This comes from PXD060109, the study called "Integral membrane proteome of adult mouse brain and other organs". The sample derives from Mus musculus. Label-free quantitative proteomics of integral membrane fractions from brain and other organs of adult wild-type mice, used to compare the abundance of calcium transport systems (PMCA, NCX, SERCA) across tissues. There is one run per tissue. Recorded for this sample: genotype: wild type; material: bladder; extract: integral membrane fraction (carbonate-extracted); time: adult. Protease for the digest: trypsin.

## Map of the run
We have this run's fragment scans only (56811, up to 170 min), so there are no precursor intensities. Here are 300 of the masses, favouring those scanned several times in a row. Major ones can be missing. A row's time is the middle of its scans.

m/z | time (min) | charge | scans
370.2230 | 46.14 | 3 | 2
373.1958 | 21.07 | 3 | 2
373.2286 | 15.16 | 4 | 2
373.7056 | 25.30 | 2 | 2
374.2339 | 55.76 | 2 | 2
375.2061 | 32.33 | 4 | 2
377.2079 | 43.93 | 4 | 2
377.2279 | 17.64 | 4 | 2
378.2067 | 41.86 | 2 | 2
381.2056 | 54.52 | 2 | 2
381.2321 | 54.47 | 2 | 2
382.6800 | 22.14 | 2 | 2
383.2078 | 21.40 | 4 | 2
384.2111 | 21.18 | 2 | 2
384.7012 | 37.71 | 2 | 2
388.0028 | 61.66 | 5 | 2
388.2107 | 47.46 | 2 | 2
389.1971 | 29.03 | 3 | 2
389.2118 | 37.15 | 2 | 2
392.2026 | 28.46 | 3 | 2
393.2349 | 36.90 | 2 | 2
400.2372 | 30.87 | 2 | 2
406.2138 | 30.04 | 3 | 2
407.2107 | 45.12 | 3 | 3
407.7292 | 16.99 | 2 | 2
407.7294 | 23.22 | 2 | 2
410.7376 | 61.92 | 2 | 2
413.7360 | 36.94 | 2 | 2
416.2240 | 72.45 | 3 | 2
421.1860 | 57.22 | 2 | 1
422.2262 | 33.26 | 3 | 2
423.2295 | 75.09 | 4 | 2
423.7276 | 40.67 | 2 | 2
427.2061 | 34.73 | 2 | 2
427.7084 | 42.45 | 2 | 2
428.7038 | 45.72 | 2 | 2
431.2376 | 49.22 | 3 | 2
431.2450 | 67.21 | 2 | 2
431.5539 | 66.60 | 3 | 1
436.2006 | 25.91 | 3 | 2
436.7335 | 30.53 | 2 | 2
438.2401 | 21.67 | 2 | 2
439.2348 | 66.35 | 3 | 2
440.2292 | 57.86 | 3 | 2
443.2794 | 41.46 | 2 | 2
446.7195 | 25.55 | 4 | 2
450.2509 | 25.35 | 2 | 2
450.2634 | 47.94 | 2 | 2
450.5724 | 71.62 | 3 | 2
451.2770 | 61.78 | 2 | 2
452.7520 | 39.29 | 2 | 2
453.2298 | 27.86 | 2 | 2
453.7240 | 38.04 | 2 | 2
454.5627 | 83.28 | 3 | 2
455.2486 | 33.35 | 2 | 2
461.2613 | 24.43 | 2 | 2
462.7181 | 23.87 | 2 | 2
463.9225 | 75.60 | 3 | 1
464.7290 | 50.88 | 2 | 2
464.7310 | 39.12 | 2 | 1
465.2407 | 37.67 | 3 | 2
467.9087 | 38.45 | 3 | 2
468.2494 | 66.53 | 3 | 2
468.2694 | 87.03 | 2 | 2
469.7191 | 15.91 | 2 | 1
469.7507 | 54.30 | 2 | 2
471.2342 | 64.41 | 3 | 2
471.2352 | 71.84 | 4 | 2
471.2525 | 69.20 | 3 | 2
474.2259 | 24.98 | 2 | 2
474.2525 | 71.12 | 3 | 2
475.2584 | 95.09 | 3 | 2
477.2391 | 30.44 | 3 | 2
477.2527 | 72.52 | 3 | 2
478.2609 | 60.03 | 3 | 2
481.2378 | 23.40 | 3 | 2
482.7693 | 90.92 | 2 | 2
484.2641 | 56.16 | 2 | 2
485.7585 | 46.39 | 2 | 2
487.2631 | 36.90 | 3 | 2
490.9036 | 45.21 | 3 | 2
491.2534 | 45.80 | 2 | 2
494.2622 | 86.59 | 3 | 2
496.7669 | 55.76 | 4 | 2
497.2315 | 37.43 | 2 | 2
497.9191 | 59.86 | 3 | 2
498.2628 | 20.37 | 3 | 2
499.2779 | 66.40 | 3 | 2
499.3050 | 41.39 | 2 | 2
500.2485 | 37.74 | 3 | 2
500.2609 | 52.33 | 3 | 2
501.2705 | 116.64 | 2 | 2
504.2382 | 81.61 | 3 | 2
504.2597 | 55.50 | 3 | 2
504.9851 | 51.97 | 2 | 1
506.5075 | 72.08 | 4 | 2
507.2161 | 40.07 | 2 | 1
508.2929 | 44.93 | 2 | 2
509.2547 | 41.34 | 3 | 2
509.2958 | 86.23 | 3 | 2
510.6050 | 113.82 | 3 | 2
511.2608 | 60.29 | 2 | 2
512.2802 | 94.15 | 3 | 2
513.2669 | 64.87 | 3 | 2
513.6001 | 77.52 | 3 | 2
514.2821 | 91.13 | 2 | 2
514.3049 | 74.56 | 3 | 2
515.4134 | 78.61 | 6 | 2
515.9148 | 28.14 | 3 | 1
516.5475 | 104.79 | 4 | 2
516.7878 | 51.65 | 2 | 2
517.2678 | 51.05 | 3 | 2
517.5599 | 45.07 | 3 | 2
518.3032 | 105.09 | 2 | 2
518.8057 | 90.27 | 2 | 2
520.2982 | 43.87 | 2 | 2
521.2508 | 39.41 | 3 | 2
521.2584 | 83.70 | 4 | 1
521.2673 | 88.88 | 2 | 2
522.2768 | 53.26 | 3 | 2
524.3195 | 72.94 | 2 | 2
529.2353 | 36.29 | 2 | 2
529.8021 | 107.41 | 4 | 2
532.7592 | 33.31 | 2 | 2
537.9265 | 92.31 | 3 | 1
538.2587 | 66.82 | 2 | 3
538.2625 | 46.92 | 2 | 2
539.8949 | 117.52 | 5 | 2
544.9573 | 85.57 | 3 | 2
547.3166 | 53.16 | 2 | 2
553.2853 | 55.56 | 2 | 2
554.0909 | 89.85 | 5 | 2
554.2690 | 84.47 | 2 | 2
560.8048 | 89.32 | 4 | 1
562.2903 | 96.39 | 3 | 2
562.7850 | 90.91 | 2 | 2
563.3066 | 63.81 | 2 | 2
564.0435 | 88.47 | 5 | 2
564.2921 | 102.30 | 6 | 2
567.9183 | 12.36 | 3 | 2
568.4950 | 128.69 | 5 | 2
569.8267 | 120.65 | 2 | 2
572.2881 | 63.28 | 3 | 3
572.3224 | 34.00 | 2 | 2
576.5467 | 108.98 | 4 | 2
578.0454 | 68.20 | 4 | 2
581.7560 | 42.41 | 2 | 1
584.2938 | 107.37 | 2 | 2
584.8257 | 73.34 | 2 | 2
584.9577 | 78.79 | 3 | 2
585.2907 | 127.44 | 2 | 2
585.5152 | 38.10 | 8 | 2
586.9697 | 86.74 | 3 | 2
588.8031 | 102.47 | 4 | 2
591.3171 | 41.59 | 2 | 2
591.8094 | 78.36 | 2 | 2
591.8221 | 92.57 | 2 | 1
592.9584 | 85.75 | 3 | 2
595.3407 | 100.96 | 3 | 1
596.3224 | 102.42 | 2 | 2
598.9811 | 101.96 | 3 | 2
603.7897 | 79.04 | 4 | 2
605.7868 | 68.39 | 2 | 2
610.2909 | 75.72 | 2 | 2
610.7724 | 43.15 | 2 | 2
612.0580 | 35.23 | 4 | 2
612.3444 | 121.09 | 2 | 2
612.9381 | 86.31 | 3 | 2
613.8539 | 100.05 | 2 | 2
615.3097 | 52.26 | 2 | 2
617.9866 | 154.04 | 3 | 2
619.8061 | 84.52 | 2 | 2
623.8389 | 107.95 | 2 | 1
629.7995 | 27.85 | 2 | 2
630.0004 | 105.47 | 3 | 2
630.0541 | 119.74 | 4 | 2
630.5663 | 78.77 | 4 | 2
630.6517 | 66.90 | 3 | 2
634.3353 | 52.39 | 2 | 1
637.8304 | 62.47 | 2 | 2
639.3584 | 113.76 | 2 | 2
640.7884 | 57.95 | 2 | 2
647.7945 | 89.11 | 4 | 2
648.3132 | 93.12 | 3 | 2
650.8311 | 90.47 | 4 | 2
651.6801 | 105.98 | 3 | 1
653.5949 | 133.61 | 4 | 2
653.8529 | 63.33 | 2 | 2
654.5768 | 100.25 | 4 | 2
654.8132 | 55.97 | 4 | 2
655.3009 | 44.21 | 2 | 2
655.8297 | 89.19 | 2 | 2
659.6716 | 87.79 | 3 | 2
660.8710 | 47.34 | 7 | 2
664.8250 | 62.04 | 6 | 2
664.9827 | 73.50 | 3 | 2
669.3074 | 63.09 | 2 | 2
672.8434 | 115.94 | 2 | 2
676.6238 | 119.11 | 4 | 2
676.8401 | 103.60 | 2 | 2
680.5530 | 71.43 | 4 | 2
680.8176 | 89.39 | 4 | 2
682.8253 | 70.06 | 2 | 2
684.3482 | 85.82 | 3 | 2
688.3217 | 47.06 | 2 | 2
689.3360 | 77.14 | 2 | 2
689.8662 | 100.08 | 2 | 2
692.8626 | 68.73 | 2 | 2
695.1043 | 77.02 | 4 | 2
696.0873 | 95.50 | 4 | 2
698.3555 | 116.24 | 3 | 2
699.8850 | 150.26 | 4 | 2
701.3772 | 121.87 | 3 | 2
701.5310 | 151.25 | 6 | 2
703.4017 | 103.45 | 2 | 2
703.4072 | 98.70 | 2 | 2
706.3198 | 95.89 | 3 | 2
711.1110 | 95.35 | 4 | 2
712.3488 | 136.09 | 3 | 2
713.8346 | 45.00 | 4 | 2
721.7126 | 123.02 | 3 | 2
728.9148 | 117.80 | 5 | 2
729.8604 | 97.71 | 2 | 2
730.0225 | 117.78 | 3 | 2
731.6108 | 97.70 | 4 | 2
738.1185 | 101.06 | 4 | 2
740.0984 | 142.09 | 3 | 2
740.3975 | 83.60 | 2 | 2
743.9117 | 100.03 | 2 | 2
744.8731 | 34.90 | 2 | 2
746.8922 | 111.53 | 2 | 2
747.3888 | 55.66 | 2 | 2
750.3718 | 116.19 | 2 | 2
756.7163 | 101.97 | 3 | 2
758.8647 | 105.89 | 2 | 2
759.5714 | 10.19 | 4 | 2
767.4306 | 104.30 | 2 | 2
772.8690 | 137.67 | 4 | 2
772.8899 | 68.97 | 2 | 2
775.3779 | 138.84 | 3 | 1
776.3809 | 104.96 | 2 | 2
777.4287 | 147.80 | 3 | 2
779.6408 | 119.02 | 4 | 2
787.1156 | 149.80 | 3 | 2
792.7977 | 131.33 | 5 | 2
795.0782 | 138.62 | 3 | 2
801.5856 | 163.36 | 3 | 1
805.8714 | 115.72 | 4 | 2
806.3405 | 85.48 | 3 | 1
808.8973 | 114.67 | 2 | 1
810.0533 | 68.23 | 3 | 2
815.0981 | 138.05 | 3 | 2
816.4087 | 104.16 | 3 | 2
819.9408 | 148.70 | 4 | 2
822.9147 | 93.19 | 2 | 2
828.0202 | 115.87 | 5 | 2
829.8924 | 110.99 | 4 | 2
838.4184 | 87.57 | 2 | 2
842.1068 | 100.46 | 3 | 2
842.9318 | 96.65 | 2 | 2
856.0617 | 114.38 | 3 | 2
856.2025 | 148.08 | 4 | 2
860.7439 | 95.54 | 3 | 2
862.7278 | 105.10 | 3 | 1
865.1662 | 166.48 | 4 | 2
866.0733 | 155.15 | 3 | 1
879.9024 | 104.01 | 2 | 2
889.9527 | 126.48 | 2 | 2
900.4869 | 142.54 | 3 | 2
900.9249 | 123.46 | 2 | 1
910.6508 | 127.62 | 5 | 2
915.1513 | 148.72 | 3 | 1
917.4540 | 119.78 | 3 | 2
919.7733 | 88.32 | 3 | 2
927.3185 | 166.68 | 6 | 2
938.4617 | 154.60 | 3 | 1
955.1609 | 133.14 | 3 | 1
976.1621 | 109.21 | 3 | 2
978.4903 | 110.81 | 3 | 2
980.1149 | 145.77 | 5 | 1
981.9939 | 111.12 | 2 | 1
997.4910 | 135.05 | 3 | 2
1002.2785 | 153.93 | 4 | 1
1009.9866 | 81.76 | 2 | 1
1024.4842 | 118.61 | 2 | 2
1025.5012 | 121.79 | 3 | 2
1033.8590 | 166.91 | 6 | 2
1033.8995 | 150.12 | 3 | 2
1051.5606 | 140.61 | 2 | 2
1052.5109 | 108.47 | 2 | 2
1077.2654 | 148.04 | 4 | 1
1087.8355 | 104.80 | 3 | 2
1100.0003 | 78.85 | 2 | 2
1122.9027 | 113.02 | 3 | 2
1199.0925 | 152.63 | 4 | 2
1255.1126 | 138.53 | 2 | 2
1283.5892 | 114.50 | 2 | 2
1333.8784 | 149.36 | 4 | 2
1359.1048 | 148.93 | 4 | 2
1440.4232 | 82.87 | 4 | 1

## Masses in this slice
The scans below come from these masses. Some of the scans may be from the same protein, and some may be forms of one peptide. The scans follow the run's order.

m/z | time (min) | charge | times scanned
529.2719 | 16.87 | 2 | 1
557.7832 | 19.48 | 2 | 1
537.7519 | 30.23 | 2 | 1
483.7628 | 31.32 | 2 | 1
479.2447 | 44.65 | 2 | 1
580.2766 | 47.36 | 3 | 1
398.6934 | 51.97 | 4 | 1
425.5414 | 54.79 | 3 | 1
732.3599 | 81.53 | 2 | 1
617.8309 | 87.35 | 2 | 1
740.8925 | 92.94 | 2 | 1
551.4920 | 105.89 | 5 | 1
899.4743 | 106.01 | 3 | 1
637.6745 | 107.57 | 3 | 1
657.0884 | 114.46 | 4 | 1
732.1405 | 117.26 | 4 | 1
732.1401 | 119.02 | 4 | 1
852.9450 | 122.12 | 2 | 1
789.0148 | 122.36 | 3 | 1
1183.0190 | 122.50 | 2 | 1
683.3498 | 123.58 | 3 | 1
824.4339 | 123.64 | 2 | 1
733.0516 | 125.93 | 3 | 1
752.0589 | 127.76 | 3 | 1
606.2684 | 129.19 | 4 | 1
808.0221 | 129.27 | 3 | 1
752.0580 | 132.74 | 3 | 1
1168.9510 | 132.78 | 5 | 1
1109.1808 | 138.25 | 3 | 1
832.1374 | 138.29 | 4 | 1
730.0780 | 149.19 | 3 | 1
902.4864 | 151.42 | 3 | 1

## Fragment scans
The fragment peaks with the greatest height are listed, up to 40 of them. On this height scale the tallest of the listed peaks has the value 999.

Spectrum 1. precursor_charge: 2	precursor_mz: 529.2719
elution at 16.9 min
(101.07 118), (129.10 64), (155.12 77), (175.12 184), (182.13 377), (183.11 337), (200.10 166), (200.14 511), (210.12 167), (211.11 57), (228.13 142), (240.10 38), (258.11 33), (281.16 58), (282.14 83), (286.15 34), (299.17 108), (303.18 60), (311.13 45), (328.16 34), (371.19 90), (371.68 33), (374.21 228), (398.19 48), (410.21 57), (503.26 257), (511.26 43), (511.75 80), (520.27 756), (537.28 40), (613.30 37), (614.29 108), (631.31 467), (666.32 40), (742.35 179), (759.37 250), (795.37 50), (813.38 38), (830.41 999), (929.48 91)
Annotation:
m/z 175.12: y1
m/z 303.18: y2
m/z 374.21: y3
m/z 503.26: y4
m/z 631.31: y5
m/z 759.37: y6
m/z 830.41: y7
m/z 929.48: y8
m/z 228.13: b2
m/z 299.17: b3
m/z 286.15: y2-NH3
m/z 613.30: y5-H2O
m/z 614.29: y5-NH3
m/z 742.35: y6-NH3
m/z 371.19: y6-H2O(2+)
m/z 371.68: y6-NH3(2+)
m/z 813.38: y7-NH3
m/z 210.12: b2-H2O
m/z 211.11: b2-NH3
m/z 281.16: b3-H2O
m/z 282.14: b3-NH3
m/z 410.21: b4-NH3
m/z 537.28: b5-H2O
m/z 666.32: b6-H2O
m/z 101.07: a1
m/z 200.14: a2
m/z 520.27: parent-H2O(2+)
m/z 200.10: int(AQ)
m/z 240.10: int(QE-H2O)
m/z 258.11: int(QE)
m/z 328.16: int(AQQ)
Peptide candidates:
  QVAQQEAQR	99%

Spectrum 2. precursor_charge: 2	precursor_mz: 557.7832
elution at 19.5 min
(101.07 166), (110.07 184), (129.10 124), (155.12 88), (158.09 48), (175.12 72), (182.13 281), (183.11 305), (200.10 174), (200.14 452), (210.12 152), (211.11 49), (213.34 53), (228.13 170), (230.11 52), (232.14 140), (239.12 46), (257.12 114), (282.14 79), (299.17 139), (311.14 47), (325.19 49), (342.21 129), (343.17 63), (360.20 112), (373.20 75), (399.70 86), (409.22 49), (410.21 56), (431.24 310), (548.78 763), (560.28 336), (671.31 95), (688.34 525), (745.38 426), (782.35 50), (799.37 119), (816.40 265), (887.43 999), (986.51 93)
Annotation: -
Peptide candidates: unidentified

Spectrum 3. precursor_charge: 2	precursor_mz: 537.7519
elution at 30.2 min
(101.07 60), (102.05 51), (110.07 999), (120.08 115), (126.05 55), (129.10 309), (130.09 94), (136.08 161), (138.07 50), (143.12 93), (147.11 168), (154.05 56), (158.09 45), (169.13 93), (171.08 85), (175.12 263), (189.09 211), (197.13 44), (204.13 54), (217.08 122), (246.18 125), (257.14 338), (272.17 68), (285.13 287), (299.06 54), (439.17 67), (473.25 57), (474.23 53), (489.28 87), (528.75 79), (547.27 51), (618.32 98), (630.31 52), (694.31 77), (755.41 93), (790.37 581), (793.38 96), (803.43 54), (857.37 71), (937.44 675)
Annotation:
m/z 175.12: y1
m/z 489.28: y4
m/z 618.32: y5
m/z 790.37: y6
m/z 937.44: y7
m/z 285.13: b2
m/z 158.09: y1-NH3
m/z 439.17: b3-H2O
m/z 257.14: a2
m/z 528.75: parent-H2O(2+)
m/z 102.05: Imm-E
m/z 110.07: Imm-H
m/z 120.08: Imm-F
Peptide candidates:
  HFD(+57.02)ETVNR	75%

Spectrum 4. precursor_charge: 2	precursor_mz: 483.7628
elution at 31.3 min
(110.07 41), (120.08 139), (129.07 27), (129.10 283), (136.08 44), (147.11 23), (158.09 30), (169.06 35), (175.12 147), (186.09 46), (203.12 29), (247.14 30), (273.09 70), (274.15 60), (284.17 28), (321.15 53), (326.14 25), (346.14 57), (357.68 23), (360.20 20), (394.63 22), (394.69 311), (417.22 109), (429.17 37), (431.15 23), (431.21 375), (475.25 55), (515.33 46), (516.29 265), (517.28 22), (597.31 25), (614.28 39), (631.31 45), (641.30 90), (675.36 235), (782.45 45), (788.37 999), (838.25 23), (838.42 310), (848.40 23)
Annotation:
m/z 175.12: y1
m/z 515.33: y4
m/z 675.36: y5
m/z 838.42: y6
m/z 158.09: y1-NH3
m/z 274.15: b2-H2O
m/z 475.25: parent-NH3(2+)
m/z 136.08: Imm-Y
Peptide candidates:
  KYC(+57.02)QVIR	99%

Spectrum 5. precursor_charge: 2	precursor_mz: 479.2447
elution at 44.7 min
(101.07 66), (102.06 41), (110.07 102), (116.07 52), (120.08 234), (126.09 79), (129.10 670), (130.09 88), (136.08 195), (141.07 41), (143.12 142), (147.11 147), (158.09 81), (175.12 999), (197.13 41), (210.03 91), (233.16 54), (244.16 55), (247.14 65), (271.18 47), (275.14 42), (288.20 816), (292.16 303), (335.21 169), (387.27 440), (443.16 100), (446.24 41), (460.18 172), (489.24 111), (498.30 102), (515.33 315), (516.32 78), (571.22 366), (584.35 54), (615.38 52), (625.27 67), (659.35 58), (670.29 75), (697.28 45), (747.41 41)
Annotation:
m/z 175.12: y1
m/z 288.20: y2
m/z 387.27: y3
m/z 515.33: y4
m/z 292.16: b2
m/z 443.16: b3
m/z 571.22: b4
m/z 670.29: b5
m/z 158.09: y1-NH3
m/z 271.18: y2-NH3
m/z 498.30: y4-NH3
m/z 275.14: b2-NH3
m/z 101.07: Imm-Q
m/z 136.08: Imm-Y
Peptide candidates:
  KYC(+47.98)QVIR	90%

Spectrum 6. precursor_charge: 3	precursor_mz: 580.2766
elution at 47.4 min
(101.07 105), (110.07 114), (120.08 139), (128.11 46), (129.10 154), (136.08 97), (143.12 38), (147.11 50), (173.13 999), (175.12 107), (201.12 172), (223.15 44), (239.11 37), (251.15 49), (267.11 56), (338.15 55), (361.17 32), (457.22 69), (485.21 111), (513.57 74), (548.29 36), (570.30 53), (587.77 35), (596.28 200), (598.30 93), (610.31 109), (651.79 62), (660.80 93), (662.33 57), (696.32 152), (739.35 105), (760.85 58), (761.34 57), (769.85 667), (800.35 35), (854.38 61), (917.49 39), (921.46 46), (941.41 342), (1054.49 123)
Annotation:
m/z 175.12: y1
m/z 610.31: y4
m/z 739.35: y5
m/z 854.38: y6
m/z 941.41: y7
m/z 1054.49: y8
m/z 596.28: y9(2+)
m/z 660.80: y10(2+)
m/z 696.32: y11(2+)
m/z 769.85: y12(2+)
m/z 513.57: y12(3+)
m/z 201.12: b2
m/z 361.17: y5-H2O(2+)
m/z 587.77: y9-NH3(2+)
m/z 651.79: y10-H2O(2+)
m/z 760.85: y12-H2O(2+)
m/z 761.34: y12-NH3(2+)
m/z 173.13: a2
m/z 223.15: int(HI-CO)
m/z 239.11: int(EH-CO)
m/z 251.15: int(HI)
m/z 267.11: int(EH)
m/z 338.15: int(AEH)
m/z 485.21: int(FAEH)
m/z 110.07: Imm-H
m/z 120.08: Imm-F
Peptide candidates:
  TVFAEHISDEC(+47.98)KRR	80%

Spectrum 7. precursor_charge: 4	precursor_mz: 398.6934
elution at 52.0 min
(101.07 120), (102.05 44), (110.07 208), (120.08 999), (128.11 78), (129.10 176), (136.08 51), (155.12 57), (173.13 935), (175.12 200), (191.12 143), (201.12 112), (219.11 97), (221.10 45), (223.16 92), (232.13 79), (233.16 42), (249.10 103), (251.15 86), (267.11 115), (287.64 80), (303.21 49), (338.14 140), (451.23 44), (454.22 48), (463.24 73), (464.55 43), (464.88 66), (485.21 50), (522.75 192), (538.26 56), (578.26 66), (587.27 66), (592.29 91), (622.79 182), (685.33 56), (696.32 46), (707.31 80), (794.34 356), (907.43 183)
Annotation:
m/z 175.12: y1
m/z 303.21: y2
m/z 463.24: y3
m/z 232.13: y3(2+)
m/z 592.29: y4
m/z 707.31: y5
m/z 794.34: y6
m/z 907.43: y7
m/z 454.22: y7(2+)
m/z 522.75: y8(2+)
m/z 587.27: y9(2+)
m/z 622.79: y10(2+)
m/z 696.32: y11(2+)
m/z 464.55: y11(3+)
m/z 201.12: b2
m/z 685.33: b6
m/z 287.64: y4-H2O(2+)
m/z 578.26: y9-H2O(2+)
m/z 173.13: a2
m/z 191.12: int(FA-CO)
m/z 219.11: int(FA)
m/z 223.16: int(HI-CO)
m/z 249.10: int(EH-H2O)
m/z 251.15: int(HI)
m/z 267.11: int(EH)
m/z 338.14: int(AEH)
m/z 451.23: int(AEHI)
m/z 485.21: int(FAEH)
m/z 102.05: Imm-E
m/z 110.07: Imm-H
m/z 120.08: Imm-F
m/z 464.88: y11(3+) M+1
Peptide candidates:
  TVFAEHISDEC(+57.02)KR	99%

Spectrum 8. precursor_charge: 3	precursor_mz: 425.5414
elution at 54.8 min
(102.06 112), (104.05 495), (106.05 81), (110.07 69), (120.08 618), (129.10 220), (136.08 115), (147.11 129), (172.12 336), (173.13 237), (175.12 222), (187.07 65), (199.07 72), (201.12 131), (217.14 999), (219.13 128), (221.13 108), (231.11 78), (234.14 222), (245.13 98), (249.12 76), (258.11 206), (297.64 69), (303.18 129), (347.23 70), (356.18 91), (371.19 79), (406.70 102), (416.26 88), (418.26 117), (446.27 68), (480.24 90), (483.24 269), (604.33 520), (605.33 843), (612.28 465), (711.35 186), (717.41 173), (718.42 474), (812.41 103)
Annotation:
m/z 175.12: y1
m/z 483.24: y4
m/z 612.28: y5
m/z 711.35: y6
m/z 356.18: y6(2+)
m/z 812.41: y7
m/z 406.70: y7(2+)
m/z 480.24: y8(2+)
m/z 297.64: y5-H2O(2+)
m/z 199.07: b2-H2O
m/z 102.06: a1
m/z 110.07: Imm-H
m/z 120.08: Imm-F
Peptide candidates:
  ESVFTVEGGH(+57.02)R	70%

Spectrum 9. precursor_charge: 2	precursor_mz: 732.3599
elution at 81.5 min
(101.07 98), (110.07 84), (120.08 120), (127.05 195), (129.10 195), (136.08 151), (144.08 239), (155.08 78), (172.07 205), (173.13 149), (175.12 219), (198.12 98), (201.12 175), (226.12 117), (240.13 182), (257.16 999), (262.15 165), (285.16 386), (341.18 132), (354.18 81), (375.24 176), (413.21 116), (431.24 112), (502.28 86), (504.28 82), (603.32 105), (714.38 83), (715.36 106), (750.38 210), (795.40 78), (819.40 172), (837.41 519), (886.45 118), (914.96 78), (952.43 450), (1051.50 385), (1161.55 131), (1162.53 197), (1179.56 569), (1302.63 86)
Annotation:
m/z 175.12: y1
m/z 262.15: y2
m/z 375.24: y3
m/z 750.38: y6
m/z 837.41: y7
m/z 952.43: y8
m/z 1051.50: y9
m/z 1179.56: y10
m/z 172.07: b1
m/z 285.16: b2
m/z 413.21: b3
m/z 819.40: y7-H2O
m/z 1161.55: y10-H2O
m/z 1162.53: y10-NH3
m/z 144.08: a1
m/z 257.16: a2
m/z 173.13: int(IS-CO)
m/z 201.12: int(IS)
m/z 101.07: Imm-Q
m/z 136.08: Imm-Y
Peptide candidates:
  (+57.02)-NIQVDSPYDISR	85%

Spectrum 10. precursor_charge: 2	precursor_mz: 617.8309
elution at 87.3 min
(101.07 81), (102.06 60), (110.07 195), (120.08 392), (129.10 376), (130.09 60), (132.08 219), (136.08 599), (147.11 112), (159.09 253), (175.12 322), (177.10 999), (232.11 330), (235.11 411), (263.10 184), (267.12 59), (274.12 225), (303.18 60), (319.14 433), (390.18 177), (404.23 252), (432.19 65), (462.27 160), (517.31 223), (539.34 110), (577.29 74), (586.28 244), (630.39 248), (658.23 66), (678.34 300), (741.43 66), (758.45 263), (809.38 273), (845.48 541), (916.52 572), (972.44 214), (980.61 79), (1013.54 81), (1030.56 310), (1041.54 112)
Annotation:
m/z 175.12: y1
m/z 303.18: y2
m/z 404.23: y3
m/z 517.31: y4
m/z 630.39: y5
m/z 758.45: y6
m/z 845.48: y7
m/z 916.52: y8
m/z 1030.56: y9
m/z 319.14: b2
m/z 390.18: b3
m/z 741.43: y6-NH3
m/z 1013.54: y9-NH3
m/z 177.10: a1
m/z 101.07: Imm-Q
m/z 120.08: Imm-F
Peptide candidates:
  (+57.02)-FNASQLITQR	85%

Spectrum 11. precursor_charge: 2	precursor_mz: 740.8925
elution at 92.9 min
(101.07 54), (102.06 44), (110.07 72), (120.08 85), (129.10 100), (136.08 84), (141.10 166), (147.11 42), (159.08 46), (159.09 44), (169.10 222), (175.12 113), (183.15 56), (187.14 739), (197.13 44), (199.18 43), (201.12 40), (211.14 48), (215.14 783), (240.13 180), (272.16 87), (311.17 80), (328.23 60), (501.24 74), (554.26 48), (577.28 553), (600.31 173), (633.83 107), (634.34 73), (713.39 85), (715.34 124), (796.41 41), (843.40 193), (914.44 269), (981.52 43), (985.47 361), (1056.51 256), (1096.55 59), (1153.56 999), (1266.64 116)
Annotation:
m/z 175.12: y1
m/z 501.24: y3
m/z 600.31: y4
m/z 715.34: y5
m/z 843.40: y6
m/z 914.44: y7
m/z 985.47: y8
m/z 1056.51: y9
m/z 1153.56: y10
m/z 577.28: y10(2+)
m/z 1266.64: y11
m/z 633.83: y11(2+)
m/z 215.14: b2
m/z 328.23: b3
m/z 197.13: b2-H2O
m/z 187.14: a2
m/z 141.10: int(PA-CO)
m/z 169.10: int(PA)
m/z 183.15: int(LP-CO)
m/z 211.14: int(LP)
m/z 240.13: int(PAA)
m/z 311.17: int(PAAA)
m/z 554.26: int(PAAAQD)
m/z 101.07: Imm-Q
m/z 136.08: Imm-Y
Peptide candidates:
  TILPAAAQDVYYR	99%

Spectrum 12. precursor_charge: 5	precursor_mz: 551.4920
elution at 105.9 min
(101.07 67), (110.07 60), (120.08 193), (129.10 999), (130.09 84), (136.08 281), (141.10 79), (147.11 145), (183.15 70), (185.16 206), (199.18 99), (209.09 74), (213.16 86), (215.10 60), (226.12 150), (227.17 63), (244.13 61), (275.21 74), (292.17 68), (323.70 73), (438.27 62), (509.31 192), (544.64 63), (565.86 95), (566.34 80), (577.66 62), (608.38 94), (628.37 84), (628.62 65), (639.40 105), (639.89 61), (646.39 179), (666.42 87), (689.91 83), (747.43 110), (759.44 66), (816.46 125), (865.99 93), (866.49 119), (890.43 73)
Annotation:
m/z 147.11: y1
m/z 275.21: y2
m/z 438.27: y3
m/z 509.31: y4
m/z 608.38: y5
m/z 565.86: y10(2+)
m/z 639.40: y11(2+)
m/z 689.91: y12(2+)
m/z 747.43: y13(2+)
m/z 226.12: b2
m/z 129.10: y1-H2O
m/z 130.09: y1-NH3
m/z 101.07: a1
m/z 110.07: Imm-H
m/z 120.08: Imm-F
m/z 136.08: Imm-Y
Peptide candidates:
  (+57.02)-APDELHYTYLDTFGRPVIVAYKK	30%

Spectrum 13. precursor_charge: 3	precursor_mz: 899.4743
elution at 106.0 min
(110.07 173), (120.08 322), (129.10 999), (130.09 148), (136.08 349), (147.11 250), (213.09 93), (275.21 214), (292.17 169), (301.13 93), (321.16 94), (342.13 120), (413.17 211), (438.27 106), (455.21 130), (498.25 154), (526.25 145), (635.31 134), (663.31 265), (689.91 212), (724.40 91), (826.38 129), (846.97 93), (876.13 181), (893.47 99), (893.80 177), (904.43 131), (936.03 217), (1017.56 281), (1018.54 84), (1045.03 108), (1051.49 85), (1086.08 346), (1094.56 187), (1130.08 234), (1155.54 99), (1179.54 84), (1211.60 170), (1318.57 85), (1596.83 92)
Annotation:
m/z 147.11: y1
m/z 275.21: y2
m/z 438.27: y3
m/z 689.91: y12(2+)
m/z 936.03: y16(2+)
m/z 1017.56: y17(2+)
m/z 1086.08: y18(2+)
m/z 413.17: b4
m/z 526.25: b5
m/z 663.31: b6
m/z 826.38: b7
m/z 1045.03: b18(2+)
m/z 1094.56: b19(2+)
m/z 1130.08: b20(2+)
m/z 1211.60: b21(2+)
m/z 129.10: y1-H2O
m/z 130.09: y1-NH3
m/z 498.25: a5
m/z 635.31: a6
m/z 893.47: parent-H2O(3+)
m/z 893.80: parent-NH3(3+)
m/z 213.09: int(PD)
m/z 292.17: int(YK)
m/z 301.13: int(HY)
m/z 342.13: int(PDE)
m/z 455.21: int(PDEL)
m/z 110.07: Imm-H
m/z 120.08: Imm-F
m/z 136.08: Imm-Y
Peptide candidates:
  APDELHYTYLDTFGRPVIVAYKK	90%

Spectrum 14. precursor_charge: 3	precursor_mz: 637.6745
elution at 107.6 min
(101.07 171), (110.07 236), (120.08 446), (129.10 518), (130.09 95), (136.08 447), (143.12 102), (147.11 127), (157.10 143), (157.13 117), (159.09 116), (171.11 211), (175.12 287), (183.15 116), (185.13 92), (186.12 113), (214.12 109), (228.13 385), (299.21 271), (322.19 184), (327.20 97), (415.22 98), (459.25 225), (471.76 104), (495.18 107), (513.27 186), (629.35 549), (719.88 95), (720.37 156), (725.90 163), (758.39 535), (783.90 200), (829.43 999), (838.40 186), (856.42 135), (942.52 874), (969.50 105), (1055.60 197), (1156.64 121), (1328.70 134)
Annotation:
m/z 175.12: y1
m/z 322.19: y2
m/z 459.25: y3
m/z 629.35: y5
m/z 758.39: y6
m/z 829.43: y7
m/z 415.22: y7(2+)
m/z 942.52: y8
m/z 471.76: y8(2+)
m/z 1055.60: y9
m/z 1156.64: y10
m/z 1328.70: y11
m/z 171.11: b2
m/z 228.13: b3
m/z 327.20: b4
m/z 856.42: b8
m/z 969.50: b9
m/z 719.88: y12-H2O(2+)
m/z 720.37: y12-NH3(2+)
m/z 783.90: y13-H2O(2+)
m/z 838.40: b8-H2O
m/z 143.12: a2
m/z 299.21: a4
m/z 129.10: int(GV-CO)
m/z 157.10: int(GV)
m/z 157.13: int(LA-CO)
m/z 185.13: int(LA)
m/z 214.12: int(GGV)
m/z 101.07: Imm-Q
m/z 110.07: Imm-H
m/z 120.08: Imm-F
Peptide candidates:
  IGGVQQD(+57.02)TILAEGLHFR	90%

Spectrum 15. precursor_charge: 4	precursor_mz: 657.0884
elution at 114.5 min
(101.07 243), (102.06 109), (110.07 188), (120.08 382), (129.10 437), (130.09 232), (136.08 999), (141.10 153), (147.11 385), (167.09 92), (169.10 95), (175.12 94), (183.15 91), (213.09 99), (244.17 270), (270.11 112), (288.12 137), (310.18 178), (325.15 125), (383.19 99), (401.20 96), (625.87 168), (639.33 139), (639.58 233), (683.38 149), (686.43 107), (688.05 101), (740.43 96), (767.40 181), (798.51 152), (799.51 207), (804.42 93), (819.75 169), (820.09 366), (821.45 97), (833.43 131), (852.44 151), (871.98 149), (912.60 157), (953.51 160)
Annotation:
m/z 147.11: y1
m/z 310.18: y2
m/z 625.87: y11(2+)
m/z 683.38: y12(2+)
m/z 821.45: y14(2+)
m/z 871.98: y15(2+)
m/z 953.51: y16(2+)
m/z 819.75: y20(3+)
m/z 639.33: y21(4+)
m/z 169.10: b2
m/z 129.10: y1-H2O
m/z 130.09: y1-NH3
m/z 141.10: a2
m/z 213.09: int(PD)
m/z 102.06: Imm-E
m/z 110.07: Imm-H
m/z 120.08: Imm-F
m/z 136.08: Imm-Y
m/z 639.58: y21(4+) M+1
m/z 820.09: y20(3+) M+1
Peptide candidates:
  APDELH(+57.02)YTYLDTFGRPVIVAYK	20%
  APD(+57.02)ELHYTYLDTFGRPVIVAYK	10%
  APDE(+57.02)LHYTYLDTFGRPVIVAYK	5%

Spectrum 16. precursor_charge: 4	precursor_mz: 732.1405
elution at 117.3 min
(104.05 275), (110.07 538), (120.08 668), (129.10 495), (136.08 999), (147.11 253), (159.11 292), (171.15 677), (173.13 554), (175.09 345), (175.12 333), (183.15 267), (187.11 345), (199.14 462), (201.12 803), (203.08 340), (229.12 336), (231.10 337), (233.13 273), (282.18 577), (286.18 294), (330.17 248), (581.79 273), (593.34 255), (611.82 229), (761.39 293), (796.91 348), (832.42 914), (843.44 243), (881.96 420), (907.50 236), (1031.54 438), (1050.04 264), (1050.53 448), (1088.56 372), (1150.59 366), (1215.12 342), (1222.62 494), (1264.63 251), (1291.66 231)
Annotation:
m/z 147.11: y1
m/z 1031.54: y9
m/z 1291.66: y11
m/z 1050.04: y17(2+)
m/z 201.12: b2
m/z 129.10: y1-H2O
m/z 282.18: b3-H2O
m/z 173.13: a2
m/z 286.18: int(SVV)
m/z 330.17: int(VET)
m/z 110.07: Imm-H
m/z 136.08: Imm-Y
m/z 1050.53: y17(2+) M+1
Peptide candidates:
  ISVVVETVYTH(+57.02)VLHPYPTQITQSEK	20%
  ISVVVETVYTHVLH(+57.02)PYPTQITQSEK	20%

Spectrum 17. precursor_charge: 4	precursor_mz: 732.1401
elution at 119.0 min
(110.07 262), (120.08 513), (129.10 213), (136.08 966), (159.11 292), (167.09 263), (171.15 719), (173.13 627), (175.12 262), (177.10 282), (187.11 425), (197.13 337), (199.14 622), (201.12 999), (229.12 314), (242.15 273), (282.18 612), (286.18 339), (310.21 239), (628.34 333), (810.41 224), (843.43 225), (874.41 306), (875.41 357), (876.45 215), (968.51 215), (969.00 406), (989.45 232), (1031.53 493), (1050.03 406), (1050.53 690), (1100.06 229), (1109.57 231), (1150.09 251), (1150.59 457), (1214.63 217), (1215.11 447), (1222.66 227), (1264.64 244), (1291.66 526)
Annotation:
m/z 1031.53: y9
m/z 1291.66: y11
m/z 968.51: y16(2+)
m/z 1050.03: y17(2+)
m/z 1150.09: y19(2+)
m/z 1214.63: y20(2+)
m/z 201.12: b2
m/z 129.10: y1-H2O
m/z 282.18: b3-H2O
m/z 173.13: a2
m/z 286.18: int(SVV)
m/z 110.07: Imm-H
m/z 136.08: Imm-Y
m/z 1050.53: y17(2+) M+1
m/z 1150.59: y19(2+) M+1
Peptide candidates:
  ISVVVETVYTH(+57.02)VLHPYPTQITQSEK	20%
  ISVVVETVYTHVLH(+57.02)PYPTQITQSEK	20%

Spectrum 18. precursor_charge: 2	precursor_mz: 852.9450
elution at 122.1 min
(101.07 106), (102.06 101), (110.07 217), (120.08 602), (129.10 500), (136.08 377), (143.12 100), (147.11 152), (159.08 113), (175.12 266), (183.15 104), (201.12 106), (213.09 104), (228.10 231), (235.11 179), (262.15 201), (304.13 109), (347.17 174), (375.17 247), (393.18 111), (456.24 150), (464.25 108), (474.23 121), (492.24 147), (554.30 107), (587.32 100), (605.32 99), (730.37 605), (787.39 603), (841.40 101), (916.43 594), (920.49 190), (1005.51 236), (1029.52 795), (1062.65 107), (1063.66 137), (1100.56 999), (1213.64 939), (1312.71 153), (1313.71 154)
Annotation:
m/z 175.12: y1
m/z 262.15: y2
m/z 730.37: y6
m/z 916.43: y7
m/z 1029.52: y8
m/z 1100.56: y9
m/z 1213.64: y10
m/z 1312.71: y11
m/z 159.08: b2
m/z 393.18: b4
m/z 492.24: b5
m/z 605.32: b6
m/z 228.10: b3-H2O
m/z 375.17: b4-H2O
m/z 474.23: b5-H2O
m/z 587.32: b6-H2O
m/z 464.25: a5
m/z 235.11: int(SF)
m/z 102.06: Imm-E
m/z 120.08: Imm-F
m/z 1313.71: y11 M+1
Peptide candidates:
  ASSFVLALE(+57.02)PELESR	25%
  ASSFVLALEPELE(+57.02)SR	25%
  ASSFVLALEPE(+57.02)LESR	25%

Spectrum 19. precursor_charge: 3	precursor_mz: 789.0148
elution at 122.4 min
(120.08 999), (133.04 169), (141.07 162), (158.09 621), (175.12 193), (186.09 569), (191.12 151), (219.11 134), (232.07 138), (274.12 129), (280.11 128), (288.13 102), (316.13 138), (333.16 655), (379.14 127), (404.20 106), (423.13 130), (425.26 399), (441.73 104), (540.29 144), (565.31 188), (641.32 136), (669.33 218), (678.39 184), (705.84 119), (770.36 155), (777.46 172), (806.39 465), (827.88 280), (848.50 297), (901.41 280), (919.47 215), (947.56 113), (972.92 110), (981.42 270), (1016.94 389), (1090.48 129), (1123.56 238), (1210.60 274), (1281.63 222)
Annotation:
m/z 175.12: y1
m/z 425.26: y3
m/z 540.29: y4
m/z 669.33: y5
m/z 806.39: y6
m/z 919.47: y7
m/z 1123.56: y9
m/z 1210.60: y10
m/z 1281.63: y11
m/z 641.32: y11(2+)
m/z 705.84: y12(2+)
m/z 770.36: y13(2+)
m/z 827.88: y14(2+)
m/z 901.41: y15(2+)
m/z 981.42: y16(2+)
m/z 1016.94: y17(2+)
m/z 1090.48: y18(2+)
m/z 186.09: b2
m/z 333.16: b3
m/z 404.20: b4
m/z 316.13: b3-NH3
m/z 158.09: a2
m/z 191.12: int(AF-CO)
m/z 219.11: int(AF)
m/z 232.07: int(AC(+57.02))
m/z 379.14: int(FAC(+57.02))
m/z 423.13: int(C(+57.02)FD)
m/z 120.08: Imm-F
m/z 133.04: Imm-C(cam)
Peptide candidates:
  NAFAC(+57.02)FDEEASGFIHEDHLR	99%

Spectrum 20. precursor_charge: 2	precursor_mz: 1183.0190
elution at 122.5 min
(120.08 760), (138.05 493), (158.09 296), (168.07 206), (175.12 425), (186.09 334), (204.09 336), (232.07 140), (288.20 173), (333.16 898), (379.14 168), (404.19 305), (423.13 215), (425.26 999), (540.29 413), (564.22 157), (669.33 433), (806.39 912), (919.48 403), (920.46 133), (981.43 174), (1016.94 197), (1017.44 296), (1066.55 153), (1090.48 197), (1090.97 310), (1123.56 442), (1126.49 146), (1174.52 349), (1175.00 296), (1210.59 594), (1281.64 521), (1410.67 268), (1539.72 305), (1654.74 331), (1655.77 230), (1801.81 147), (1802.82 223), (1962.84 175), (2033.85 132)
The same neutral mass as scan 19, in a different charge state and at about the same time. Recurring here: that scan's y6, y7, y9, y10, y11, y16(2+), y17(2+) and y18(2+).
Annotation:
m/z 175.12: y1
m/z 288.20: y2
m/z 425.26: y3
m/z 540.29: y4
m/z 669.33: y5
m/z 806.39: y6
m/z 919.48: y7
m/z 1123.56: y9
m/z 1210.59: y10
m/z 1281.64: y11
m/z 1410.67: y12
m/z 1539.72: y13
m/z 1654.74: y14
m/z 1801.81: y15
m/z 981.43: y16(2+)
m/z 1016.94: y17(2+)
m/z 1090.48: y18(2+)
m/z 186.09: b2
m/z 333.16: b3
m/z 404.19: b4
m/z 564.22: b5
m/z 158.09: a2
m/z 232.07: int(AC(+57.02))
m/z 379.14: int(FAC(+57.02))
m/z 423.13: int(C(+57.02)FD)
m/z 120.08: Imm-F
m/z 1017.44: y17(2+) M+1
m/z 1802.82: y15 M+1
Peptide candidates:
  NAFAC(+57.02)FDEEASGFIHEDHLR	99%

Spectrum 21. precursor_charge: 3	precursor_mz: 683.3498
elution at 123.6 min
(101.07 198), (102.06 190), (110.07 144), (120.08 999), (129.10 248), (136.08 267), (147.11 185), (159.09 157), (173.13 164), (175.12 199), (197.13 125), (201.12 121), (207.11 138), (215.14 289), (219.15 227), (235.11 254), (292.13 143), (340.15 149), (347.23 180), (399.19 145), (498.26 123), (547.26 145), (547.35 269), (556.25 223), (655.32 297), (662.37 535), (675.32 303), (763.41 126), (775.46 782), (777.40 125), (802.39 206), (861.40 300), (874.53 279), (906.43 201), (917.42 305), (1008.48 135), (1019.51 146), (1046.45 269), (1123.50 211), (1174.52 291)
Annotation:
m/z 147.11: y1
m/z 347.23: y3
m/z 547.35: y5
m/z 662.37: y6
m/z 775.46: y7
m/z 874.53: y8
m/z 556.25: b4
m/z 655.32: b5
m/z 802.39: b6
m/z 917.42: b7
m/z 1046.45: b8
m/z 1174.52: b9
m/z 129.10: y1-H2O
m/z 219.15: a2
m/z 173.13: int(SL-CO)
m/z 197.13: int(LT-H2O)
m/z 201.12: int(SL)
m/z 215.14: int(LT)
m/z 101.07: Imm-Q
m/z 102.06: Imm-E
m/z 110.07: Imm-H
m/z 120.08: Imm-F
Peptide candidates:
  FVDH(+57.02)VFDEQVIDSLTVK	40%
  (+57.02)-FVDHVFDEQVIDSLTVK	20%
  FVD(+57.02)HVFDEQVIDSLTVK	15%

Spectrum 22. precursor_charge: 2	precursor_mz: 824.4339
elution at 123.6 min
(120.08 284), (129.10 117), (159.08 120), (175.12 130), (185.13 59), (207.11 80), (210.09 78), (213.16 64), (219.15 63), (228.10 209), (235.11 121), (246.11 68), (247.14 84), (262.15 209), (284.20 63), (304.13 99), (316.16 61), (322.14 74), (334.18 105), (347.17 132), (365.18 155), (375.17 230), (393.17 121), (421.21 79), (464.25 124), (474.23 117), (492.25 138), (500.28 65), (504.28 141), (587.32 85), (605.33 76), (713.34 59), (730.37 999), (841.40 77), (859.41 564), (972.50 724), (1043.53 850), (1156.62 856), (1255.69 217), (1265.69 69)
Annotation:
m/z 175.12: y1
m/z 262.15: y2
m/z 504.28: y4
m/z 730.37: y6
m/z 859.41: y7
m/z 972.50: y8
m/z 1043.53: y9
m/z 1156.62: y10
m/z 1255.69: y11
m/z 159.08: b2
m/z 246.11: b3
m/z 393.17: b4
m/z 492.25: b5
m/z 605.33: b6
m/z 713.34: y6-NH3
m/z 841.40: y7-H2O
m/z 228.10: b3-H2O
m/z 375.17: b4-H2O
m/z 474.23: b5-H2O
m/z 587.32: b6-H2O
m/z 365.18: a4
m/z 464.25: a5
m/z 185.13: int(LA)
m/z 207.11: int(SF-CO)
m/z 213.16: int(VL)
m/z 219.15: int(FV-CO)
m/z 235.11: int(SF)
m/z 247.14: int(FV)
m/z 284.20: int(VLA)
m/z 304.13: int(SSF-H2O)
m/z 316.16: int(SFV-H2O)
m/z 322.14: int(SSF)
m/z 334.18: int(SFV)
m/z 421.21: int(SSFV)
m/z 120.08: Imm-F
Peptide candidates:
  ASSFVLALEPELESR	99%

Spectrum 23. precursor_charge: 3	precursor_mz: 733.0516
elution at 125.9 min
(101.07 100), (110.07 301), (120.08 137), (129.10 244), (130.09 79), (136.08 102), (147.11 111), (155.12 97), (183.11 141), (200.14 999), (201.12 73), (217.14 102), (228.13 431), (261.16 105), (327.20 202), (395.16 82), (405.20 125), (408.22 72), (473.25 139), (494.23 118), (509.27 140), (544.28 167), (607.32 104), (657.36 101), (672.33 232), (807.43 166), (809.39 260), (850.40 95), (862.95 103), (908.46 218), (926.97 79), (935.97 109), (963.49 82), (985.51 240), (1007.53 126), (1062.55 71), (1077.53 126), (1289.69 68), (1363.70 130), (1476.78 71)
Annotation:
m/z 147.11: y1
m/z 261.16: y2
m/z 408.22: y3
m/z 509.27: y4
m/z 672.33: y5
m/z 809.39: y6
m/z 405.20: y6(2+)
m/z 908.46: y7
m/z 1007.53: y8
m/z 1363.70: y11
m/z 1476.78: y12
m/z 807.43: y13(2+)
m/z 935.97: y15(2+)
m/z 985.51: y16(2+)
m/z 228.13: b2
m/z 327.20: b3
m/z 1077.53: b9
m/z 1289.69: b11
m/z 129.10: y1-H2O
m/z 130.09: y1-NH3
m/z 862.95: y14-NH3(2+)
m/z 926.97: y15-H2O(2+)
m/z 473.25: b8-NH3(2+)
m/z 200.14: a2
m/z 395.16: int(EQH)
m/z 494.23: int(VEQH)
m/z 101.07: Imm-Q
m/z 110.07: Imm-H
m/z 120.08: Imm-F
m/z 136.08: Imm-Y
Peptide candidates:
  NLVEQHIQDIVVHYTFNK	99%

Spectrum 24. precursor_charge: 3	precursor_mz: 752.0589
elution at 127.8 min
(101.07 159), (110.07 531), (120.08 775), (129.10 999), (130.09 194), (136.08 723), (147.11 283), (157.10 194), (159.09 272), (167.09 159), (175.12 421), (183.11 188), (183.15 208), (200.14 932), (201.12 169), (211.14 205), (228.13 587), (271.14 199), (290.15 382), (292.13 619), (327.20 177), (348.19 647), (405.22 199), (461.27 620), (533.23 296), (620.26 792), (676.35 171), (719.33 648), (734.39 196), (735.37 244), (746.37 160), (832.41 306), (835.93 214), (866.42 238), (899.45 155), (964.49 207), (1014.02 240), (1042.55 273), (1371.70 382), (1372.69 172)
Annotation:
m/z 147.11: y1
m/z 866.42: y6
m/z 835.93: y13(2+)
m/z 964.49: y15(2+)
m/z 1014.02: y16(2+)
m/z 676.35: y16(3+)
m/z 228.13: b2
m/z 327.20: b3
m/z 129.10: y1-H2O
m/z 130.09: y1-NH3
m/z 200.14: a2
m/z 101.07: Imm-Q
m/z 110.07: Imm-H
m/z 120.08: Imm-F
m/z 136.08: Imm-Y
Peptide candidates:
  NLVEQHIQDIVVH(+57.02)YTFNK	35%

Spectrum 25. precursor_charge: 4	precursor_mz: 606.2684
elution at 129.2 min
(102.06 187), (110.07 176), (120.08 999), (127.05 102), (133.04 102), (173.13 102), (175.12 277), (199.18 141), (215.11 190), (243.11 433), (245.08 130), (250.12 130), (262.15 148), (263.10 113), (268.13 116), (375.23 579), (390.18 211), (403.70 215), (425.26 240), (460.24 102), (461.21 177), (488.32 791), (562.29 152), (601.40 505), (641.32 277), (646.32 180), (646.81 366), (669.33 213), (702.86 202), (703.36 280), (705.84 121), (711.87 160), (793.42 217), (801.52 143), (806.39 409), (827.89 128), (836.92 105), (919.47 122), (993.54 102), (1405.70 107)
Compared with scan 20, this peptide measures about 57.02 Da heavier. The peaks in common include that scan's y1, y3, y5, y6 and y7. Shifted by that mass: that scan's b2 to 243.11, b3 to 390.18, b4 to 461.21.
Annotation:
m/z 175.12: y1
m/z 425.26: y3
m/z 669.33: y5
m/z 806.39: y6
m/z 403.70: y6(2+)
m/z 919.47: y7
m/z 460.24: y7(2+)
m/z 562.29: y9(2+)
m/z 641.32: y11(2+)
m/z 705.84: y12(2+)
m/z 243.11: b2
m/z 390.18: b3
m/z 461.21: b4
m/z 215.11: a2
m/z 245.08: int(DE)
m/z 263.10: int(FD)
m/z 102.06: Imm-E
m/z 110.07: Imm-H
m/z 120.08: Imm-F
m/z 133.04: Imm-C(cam)
Peptide candidates:
  (+57.02)-NAFAC(+57.02)FDEEASGFIHEDHLR	75%

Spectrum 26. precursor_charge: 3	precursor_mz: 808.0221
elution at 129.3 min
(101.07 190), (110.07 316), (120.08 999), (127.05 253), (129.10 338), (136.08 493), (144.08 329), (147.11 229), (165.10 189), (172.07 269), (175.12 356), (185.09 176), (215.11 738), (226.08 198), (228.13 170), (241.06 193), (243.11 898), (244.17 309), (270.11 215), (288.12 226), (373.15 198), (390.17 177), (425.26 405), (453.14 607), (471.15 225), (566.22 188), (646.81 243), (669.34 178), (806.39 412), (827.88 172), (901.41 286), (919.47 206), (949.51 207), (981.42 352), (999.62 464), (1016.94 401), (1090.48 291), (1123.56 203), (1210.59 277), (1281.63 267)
Against scan 20, the neutral mass is about 57.02 Da heavier. Recurring here: scan 20's y6, y7, y9, y10, y11, y16(2+), y17(2+) and y18(2+). Moved by the same mass: scan 20's b2 to 243.11, b3 to 390.17.
Annotation:
m/z 175.12: y1
m/z 425.26: y3
m/z 669.34: y5
m/z 806.39: y6
m/z 919.47: y7
m/z 1123.56: y9
m/z 1210.59: y10
m/z 1281.63: y11
m/z 827.88: y14(2+)
m/z 901.41: y15(2+)
m/z 981.42: y16(2+)
m/z 1016.94: y17(2+)
m/z 1090.48: y18(2+)
m/z 172.07: b1
m/z 243.11: b2
m/z 390.17: b3
m/z 226.08: b2-NH3
m/z 373.15: b3-NH3
m/z 144.08: a1
m/z 215.11: a2
m/z 288.12: int(EAS)
m/z 110.07: Imm-H
m/z 120.08: Imm-F
Peptide candidates:
  (+57.02)-NAFAC(+57.02)FDEEASGFIHEDHLR	80%

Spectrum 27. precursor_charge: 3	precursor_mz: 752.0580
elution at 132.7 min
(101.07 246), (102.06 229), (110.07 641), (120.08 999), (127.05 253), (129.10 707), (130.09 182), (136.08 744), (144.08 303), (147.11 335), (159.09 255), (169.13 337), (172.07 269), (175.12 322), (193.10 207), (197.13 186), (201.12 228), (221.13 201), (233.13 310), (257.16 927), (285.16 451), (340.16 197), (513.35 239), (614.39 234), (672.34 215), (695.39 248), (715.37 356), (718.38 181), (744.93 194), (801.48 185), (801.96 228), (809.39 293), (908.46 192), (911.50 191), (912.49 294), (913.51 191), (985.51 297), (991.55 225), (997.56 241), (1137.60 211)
Annotation:
m/z 147.11: y1
m/z 672.34: y5
m/z 809.39: y6
m/z 908.46: y7
m/z 985.51: y16(2+)
m/z 172.07: b1
m/z 285.16: b2
m/z 129.10: y1-H2O
m/z 130.09: y1-NH3
m/z 144.08: a1
m/z 257.16: a2
m/z 101.07: Imm-Q
m/z 102.06: Imm-E
m/z 110.07: Imm-H
m/z 120.08: Imm-F
m/z 136.08: Imm-Y
Peptide candidates:
  (+57.02)-NLVEQHIQDIVVHYTFNK	40%

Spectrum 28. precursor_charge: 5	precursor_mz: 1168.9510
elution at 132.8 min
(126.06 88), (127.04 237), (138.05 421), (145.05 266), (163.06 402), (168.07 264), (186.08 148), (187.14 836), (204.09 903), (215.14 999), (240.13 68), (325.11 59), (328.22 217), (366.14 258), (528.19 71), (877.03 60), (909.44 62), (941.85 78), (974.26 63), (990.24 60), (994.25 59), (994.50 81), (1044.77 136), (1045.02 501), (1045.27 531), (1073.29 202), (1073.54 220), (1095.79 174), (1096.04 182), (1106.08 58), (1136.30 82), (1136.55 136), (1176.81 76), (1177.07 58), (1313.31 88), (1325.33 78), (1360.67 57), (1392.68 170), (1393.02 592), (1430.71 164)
Annotation: -
Peptide candidates: no reliable match

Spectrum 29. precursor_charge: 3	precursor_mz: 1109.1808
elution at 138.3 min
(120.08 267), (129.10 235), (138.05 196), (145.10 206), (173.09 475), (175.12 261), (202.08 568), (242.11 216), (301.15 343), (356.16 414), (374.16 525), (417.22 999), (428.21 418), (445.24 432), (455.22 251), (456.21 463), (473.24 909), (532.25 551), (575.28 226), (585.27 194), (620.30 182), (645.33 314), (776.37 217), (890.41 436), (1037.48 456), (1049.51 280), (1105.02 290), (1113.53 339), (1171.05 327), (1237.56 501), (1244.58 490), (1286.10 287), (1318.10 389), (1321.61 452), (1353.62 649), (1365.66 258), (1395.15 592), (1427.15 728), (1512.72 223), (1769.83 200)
Annotation:
m/z 175.12: y1
m/z 417.22: y3
m/z 532.25: y4
m/z 645.33: y5
m/z 776.37: y6
m/z 890.41: y7
m/z 1037.48: y8
m/z 1237.56: y10
m/z 1365.66: y11
m/z 1512.72: y12
m/z 1769.83: y14
m/z 1049.51: y17(2+)
m/z 1113.53: y18(2+)
m/z 1171.05: y19(2+)
m/z 1244.58: y20(2+)
m/z 1318.10: y21(2+)
m/z 1353.62: y22(2+)
m/z 1427.15: y23(2+)
m/z 173.09: b2
m/z 374.16: b4
m/z 473.24: b5
m/z 620.30: b6
m/z 1105.02: y18-NH3(2+)
m/z 1286.10: y21-CH4SO(2+)
m/z 1321.61: y22-CH4SO(2+)
m/z 1395.15: y23-CH4SO(2+)
m/z 242.11: b3-H2O
m/z 356.16: b4-H2O
m/z 455.22: b5-H2O
m/z 456.21: b5-NH3
m/z 145.10: a2
m/z 445.24: a5
m/z 202.08: int(SN)
m/z 301.15: int(SNV)
m/z 120.08: Imm-F
Peptide candidates:
  ATSNVFAM(+15.99)FDQSQIQEFKEAFNMIDQNR	99%

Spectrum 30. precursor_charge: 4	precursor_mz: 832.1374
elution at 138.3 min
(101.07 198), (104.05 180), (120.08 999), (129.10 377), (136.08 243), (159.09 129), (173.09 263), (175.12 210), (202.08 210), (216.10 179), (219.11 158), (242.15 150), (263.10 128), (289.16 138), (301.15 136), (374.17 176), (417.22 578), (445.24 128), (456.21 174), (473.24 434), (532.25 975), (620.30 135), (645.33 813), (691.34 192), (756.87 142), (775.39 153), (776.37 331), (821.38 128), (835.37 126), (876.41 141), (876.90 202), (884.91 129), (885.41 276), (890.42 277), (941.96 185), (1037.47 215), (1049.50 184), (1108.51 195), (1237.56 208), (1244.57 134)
Same neutral mass as scan 29, at another charge and at about the same time. The peaks in common include scan 29's y4, y5, y6, y7, y8, y10, y17(2+) and y20(2+).
Annotation:
m/z 175.12: y1
m/z 289.16: y2
m/z 417.22: y3
m/z 532.25: y4
m/z 645.33: y5
m/z 776.37: y6
m/z 890.42: y7
m/z 1037.47: y8
m/z 1108.51: y9
m/z 1237.56: y10
m/z 756.87: y12(2+)
m/z 821.38: y13(2+)
m/z 885.41: y14(2+)
m/z 941.96: y15(2+)
m/z 1049.50: y17(2+)
m/z 1244.57: y20(2+)
m/z 173.09: b2
m/z 374.17: b4
m/z 473.24: b5
m/z 620.30: b6
m/z 691.34: b7
m/z 876.41: y14-H2O(2+)
m/z 876.90: y14-NH3(2+)
m/z 456.21: b5-NH3
m/z 445.24: a5
m/z 202.08: int(SN)
m/z 216.10: int(QS)
m/z 219.11: int(FA)
m/z 242.15: int(QI)
m/z 263.10: int(FD)
m/z 301.15: int(SNV)
m/z 101.07: Imm-Q
m/z 104.05: Imm-M
m/z 120.08: Imm-F
Peptide candidates:
  ATSNVFAM(+15.99)FDQSQIQEFKEAFNMIDQNR	99%

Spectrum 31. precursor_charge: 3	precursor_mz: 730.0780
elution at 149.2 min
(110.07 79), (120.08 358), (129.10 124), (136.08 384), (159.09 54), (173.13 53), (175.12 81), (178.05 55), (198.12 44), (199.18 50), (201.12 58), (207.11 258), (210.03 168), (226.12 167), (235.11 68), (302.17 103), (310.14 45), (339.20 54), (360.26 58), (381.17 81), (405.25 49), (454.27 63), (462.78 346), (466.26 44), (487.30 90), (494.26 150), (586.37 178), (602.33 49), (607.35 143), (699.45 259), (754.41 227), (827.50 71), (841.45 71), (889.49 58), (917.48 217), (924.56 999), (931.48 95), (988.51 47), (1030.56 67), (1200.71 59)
Annotation:
m/z 175.12: y1
m/z 487.30: y4
m/z 586.37: y5
m/z 699.45: y6
m/z 827.50: y7
m/z 924.56: y8
m/z 462.78: y8(2+)
m/z 1200.71: y10
m/z 235.11: b2
m/z 841.45: b8
m/z 988.51: b9
m/z 454.27: y8-NH3(2+)
m/z 207.11: a2
m/z 198.12: int(PQ-CO)
m/z 226.12: int(PQ)
m/z 310.14: int(PPD)
m/z 339.20: int(IPQ)
m/z 381.17: int(PPDA)
m/z 494.26: int(PPDAI)
m/z 607.35: int(PPDAIL)
m/z 120.08: Imm-F
m/z 136.08: Imm-Y
Peptide candidates:
  SFPPDAILFYIPQIVQALR	99%

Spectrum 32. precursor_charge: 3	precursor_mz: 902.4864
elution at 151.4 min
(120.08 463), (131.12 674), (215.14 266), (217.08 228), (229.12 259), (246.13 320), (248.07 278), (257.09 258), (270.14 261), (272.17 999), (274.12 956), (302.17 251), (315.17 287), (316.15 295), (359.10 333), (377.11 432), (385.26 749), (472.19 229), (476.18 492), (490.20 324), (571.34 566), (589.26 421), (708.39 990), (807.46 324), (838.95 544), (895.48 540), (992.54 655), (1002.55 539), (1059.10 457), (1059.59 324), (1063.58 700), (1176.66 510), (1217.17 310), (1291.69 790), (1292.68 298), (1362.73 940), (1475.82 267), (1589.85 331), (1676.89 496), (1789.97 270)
Annotation:
m/z 272.17: y2
m/z 385.26: y3
m/z 571.34: y4
m/z 708.39: y5
m/z 807.46: y6
m/z 992.54: y8
m/z 1063.58: y9
m/z 1176.66: y10
m/z 1291.69: y11
m/z 1362.73: y12
m/z 1475.82: y13
m/z 1589.85: y14
m/z 1676.89: y15
m/z 838.95: y15(2+)
m/z 1789.97: y16
m/z 895.48: y16(2+)
m/z 1002.55: y18(2+)
m/z 1059.10: y19(2+)
m/z 274.12: b2
m/z 490.20: b4
m/z 589.26: b5
m/z 472.19: b4-H2O
m/z 246.13: a2
m/z 215.14: int(LT)
m/z 217.08: int(SE)
m/z 229.12: int(EV)
m/z 248.07: int(C(+57.02)S)
m/z 315.17: int(LSN)
m/z 316.15: int(SEV)
m/z 359.10: int(C(+57.02)SE-H2O)
m/z 377.11: int(C(+57.02)SE)
m/z 476.18: int(C(+57.02)SEV)
Peptide candidates:
  IC(+57.02)SEVLTLLSNLADLANAVHWLPR	99%

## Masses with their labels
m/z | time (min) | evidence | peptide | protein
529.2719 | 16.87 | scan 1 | QVAQQEAQR | Phb2
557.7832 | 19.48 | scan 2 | unlabelled | -
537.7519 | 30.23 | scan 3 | HFD(+57.02)ETVNR (uncertain) | Rpn1, if the peptide is right
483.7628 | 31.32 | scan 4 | KYC(+57.02)QVIR | Rpl3
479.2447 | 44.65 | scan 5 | KYC(+47.98)QVIR | Rpl3
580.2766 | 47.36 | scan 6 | TVFAEHISDEC(+47.98)KRR (uncertain) | Rpl3, if the peptide is right
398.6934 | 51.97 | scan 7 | TVFAEHISDEC(+57.02)KR | Rpl3
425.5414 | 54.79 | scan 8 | ESVFTVEGGH(+57.02)R (uncertain) | Phb2, if the peptide is right
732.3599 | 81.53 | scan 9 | (+57.02)-NIQVDSPYDISR | Rpn1
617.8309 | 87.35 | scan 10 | (+57.02)-FNASQLITQR | Phb2
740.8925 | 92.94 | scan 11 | TILPAAAQDVYYR | Rpn1
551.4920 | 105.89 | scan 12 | (+57.02)-APDELHYTYLDTFGRPVIVAYKK (only a guess) | Rpn1, if the peptide is right
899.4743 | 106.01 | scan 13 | APDELHYTYLDTFGRPVIVAYKK | Rpn1
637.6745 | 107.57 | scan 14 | IGGVQQD(+57.02)TILAEGLHFR | Phb2
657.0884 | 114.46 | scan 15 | APDELH(+57.02)YTYLDTFGRPVIVAYK (only a guess) | Rpn1, if the peptide is right
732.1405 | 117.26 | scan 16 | ISVVVETVYTH(+57.02)VLHPYPTQITQSEK (only a guess) | Rpn1, if the peptide is right
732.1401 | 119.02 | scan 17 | ISVVVETVYTH(+57.02)VLHPYPTQITQSEK (only a guess) | Rpn1, if the peptide is right
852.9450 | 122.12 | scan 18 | ASSFVLALE(+57.02)PELESR (only a guess) | Rpn1, if the peptide is right
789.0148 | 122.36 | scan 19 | NAFAC(+57.02)FDEEASGFIHEDHLR | Myl9
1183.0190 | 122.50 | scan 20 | NAFAC(+57.02)FDEEASGFIHEDHLR | Myl9
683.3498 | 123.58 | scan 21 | FVDH(+57.02)VFDEQVIDSLTVK (only a guess) | Rpn1, if the peptide is right
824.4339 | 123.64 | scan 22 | ASSFVLALEPELESR | Rpn1
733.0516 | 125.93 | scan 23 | NLVEQHIQDIVVHYTFNK | Rpn1
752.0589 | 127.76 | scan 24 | NLVEQHIQDIVVH(+57.02)YTFNK (only a guess) | Rpn1, if the peptide is right
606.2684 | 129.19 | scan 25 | (+57.02)-NAFAC(+57.02)FDEEASGFIHEDHLR (uncertain) | Myl9, if the peptide is right
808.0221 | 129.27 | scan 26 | (+57.02)-NAFAC(+57.02)FDEEASGFIHEDHLR (uncertain) | Myl9, if the peptide is right
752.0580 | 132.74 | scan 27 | (+57.02)-NLVEQHIQDIVVHYTFNK (only a guess) | Rpn1, if the peptide is right
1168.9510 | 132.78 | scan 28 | unlabelled | -
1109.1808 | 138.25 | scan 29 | ATSNVFAM(+15.99)FDQSQIQEFKEAFNMIDQNR | Myl9 (or a close relative)
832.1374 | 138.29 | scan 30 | ATSNVFAM(+15.99)FDQSQIQEFKEAFNMIDQNR | Myl9 (or a close relative)
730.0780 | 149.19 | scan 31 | SFPPDAILFYIPQIVQALR | Pi4ka
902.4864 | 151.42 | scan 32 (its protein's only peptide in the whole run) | IC(+57.02)SEVLTLLSNLADLANAVHWLPR | Pex11g (rests on one peptide)

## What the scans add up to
- Scans 1, 10 and 14: 3 peptides of Prohibitin-2 (Phb2, O35129). These scans cover residues 55-71, 148-157 and 201-209 of its 299 residues. Scan 8 may belong here too.
- Scans 4, 5 and 7: 2 peptides of Large ribosomal subunit protein uL3 (Rpl3, P27659). These scans cover residues 104-116 and 155-161 of its 403 residues. Scan 6 may belong here too.
- Scans 9, 11, 13, 22 and 23: 5 peptides of Dolichyl-diphosphooligosaccharide--protein glycosyltransferase subunit 1 (Rpn1, Q91YQ5). These scans cover residues 67-81, 283-295 and 381-433 of its 608 residues. Scans 3, 12, 15, 16, 17, 18, 21, 24 and 27 may belong here too.
- Scans 19, 20, 29 and 30: 2 peptides of Myosin regulatory light polypeptide 9 (Myl9, Q9CQ19). These scans cover residues 18-45 and 105-124 of its 172 residues. 1 of the peptides could also come from a close relative. Scans 25 and 26 may belong here too.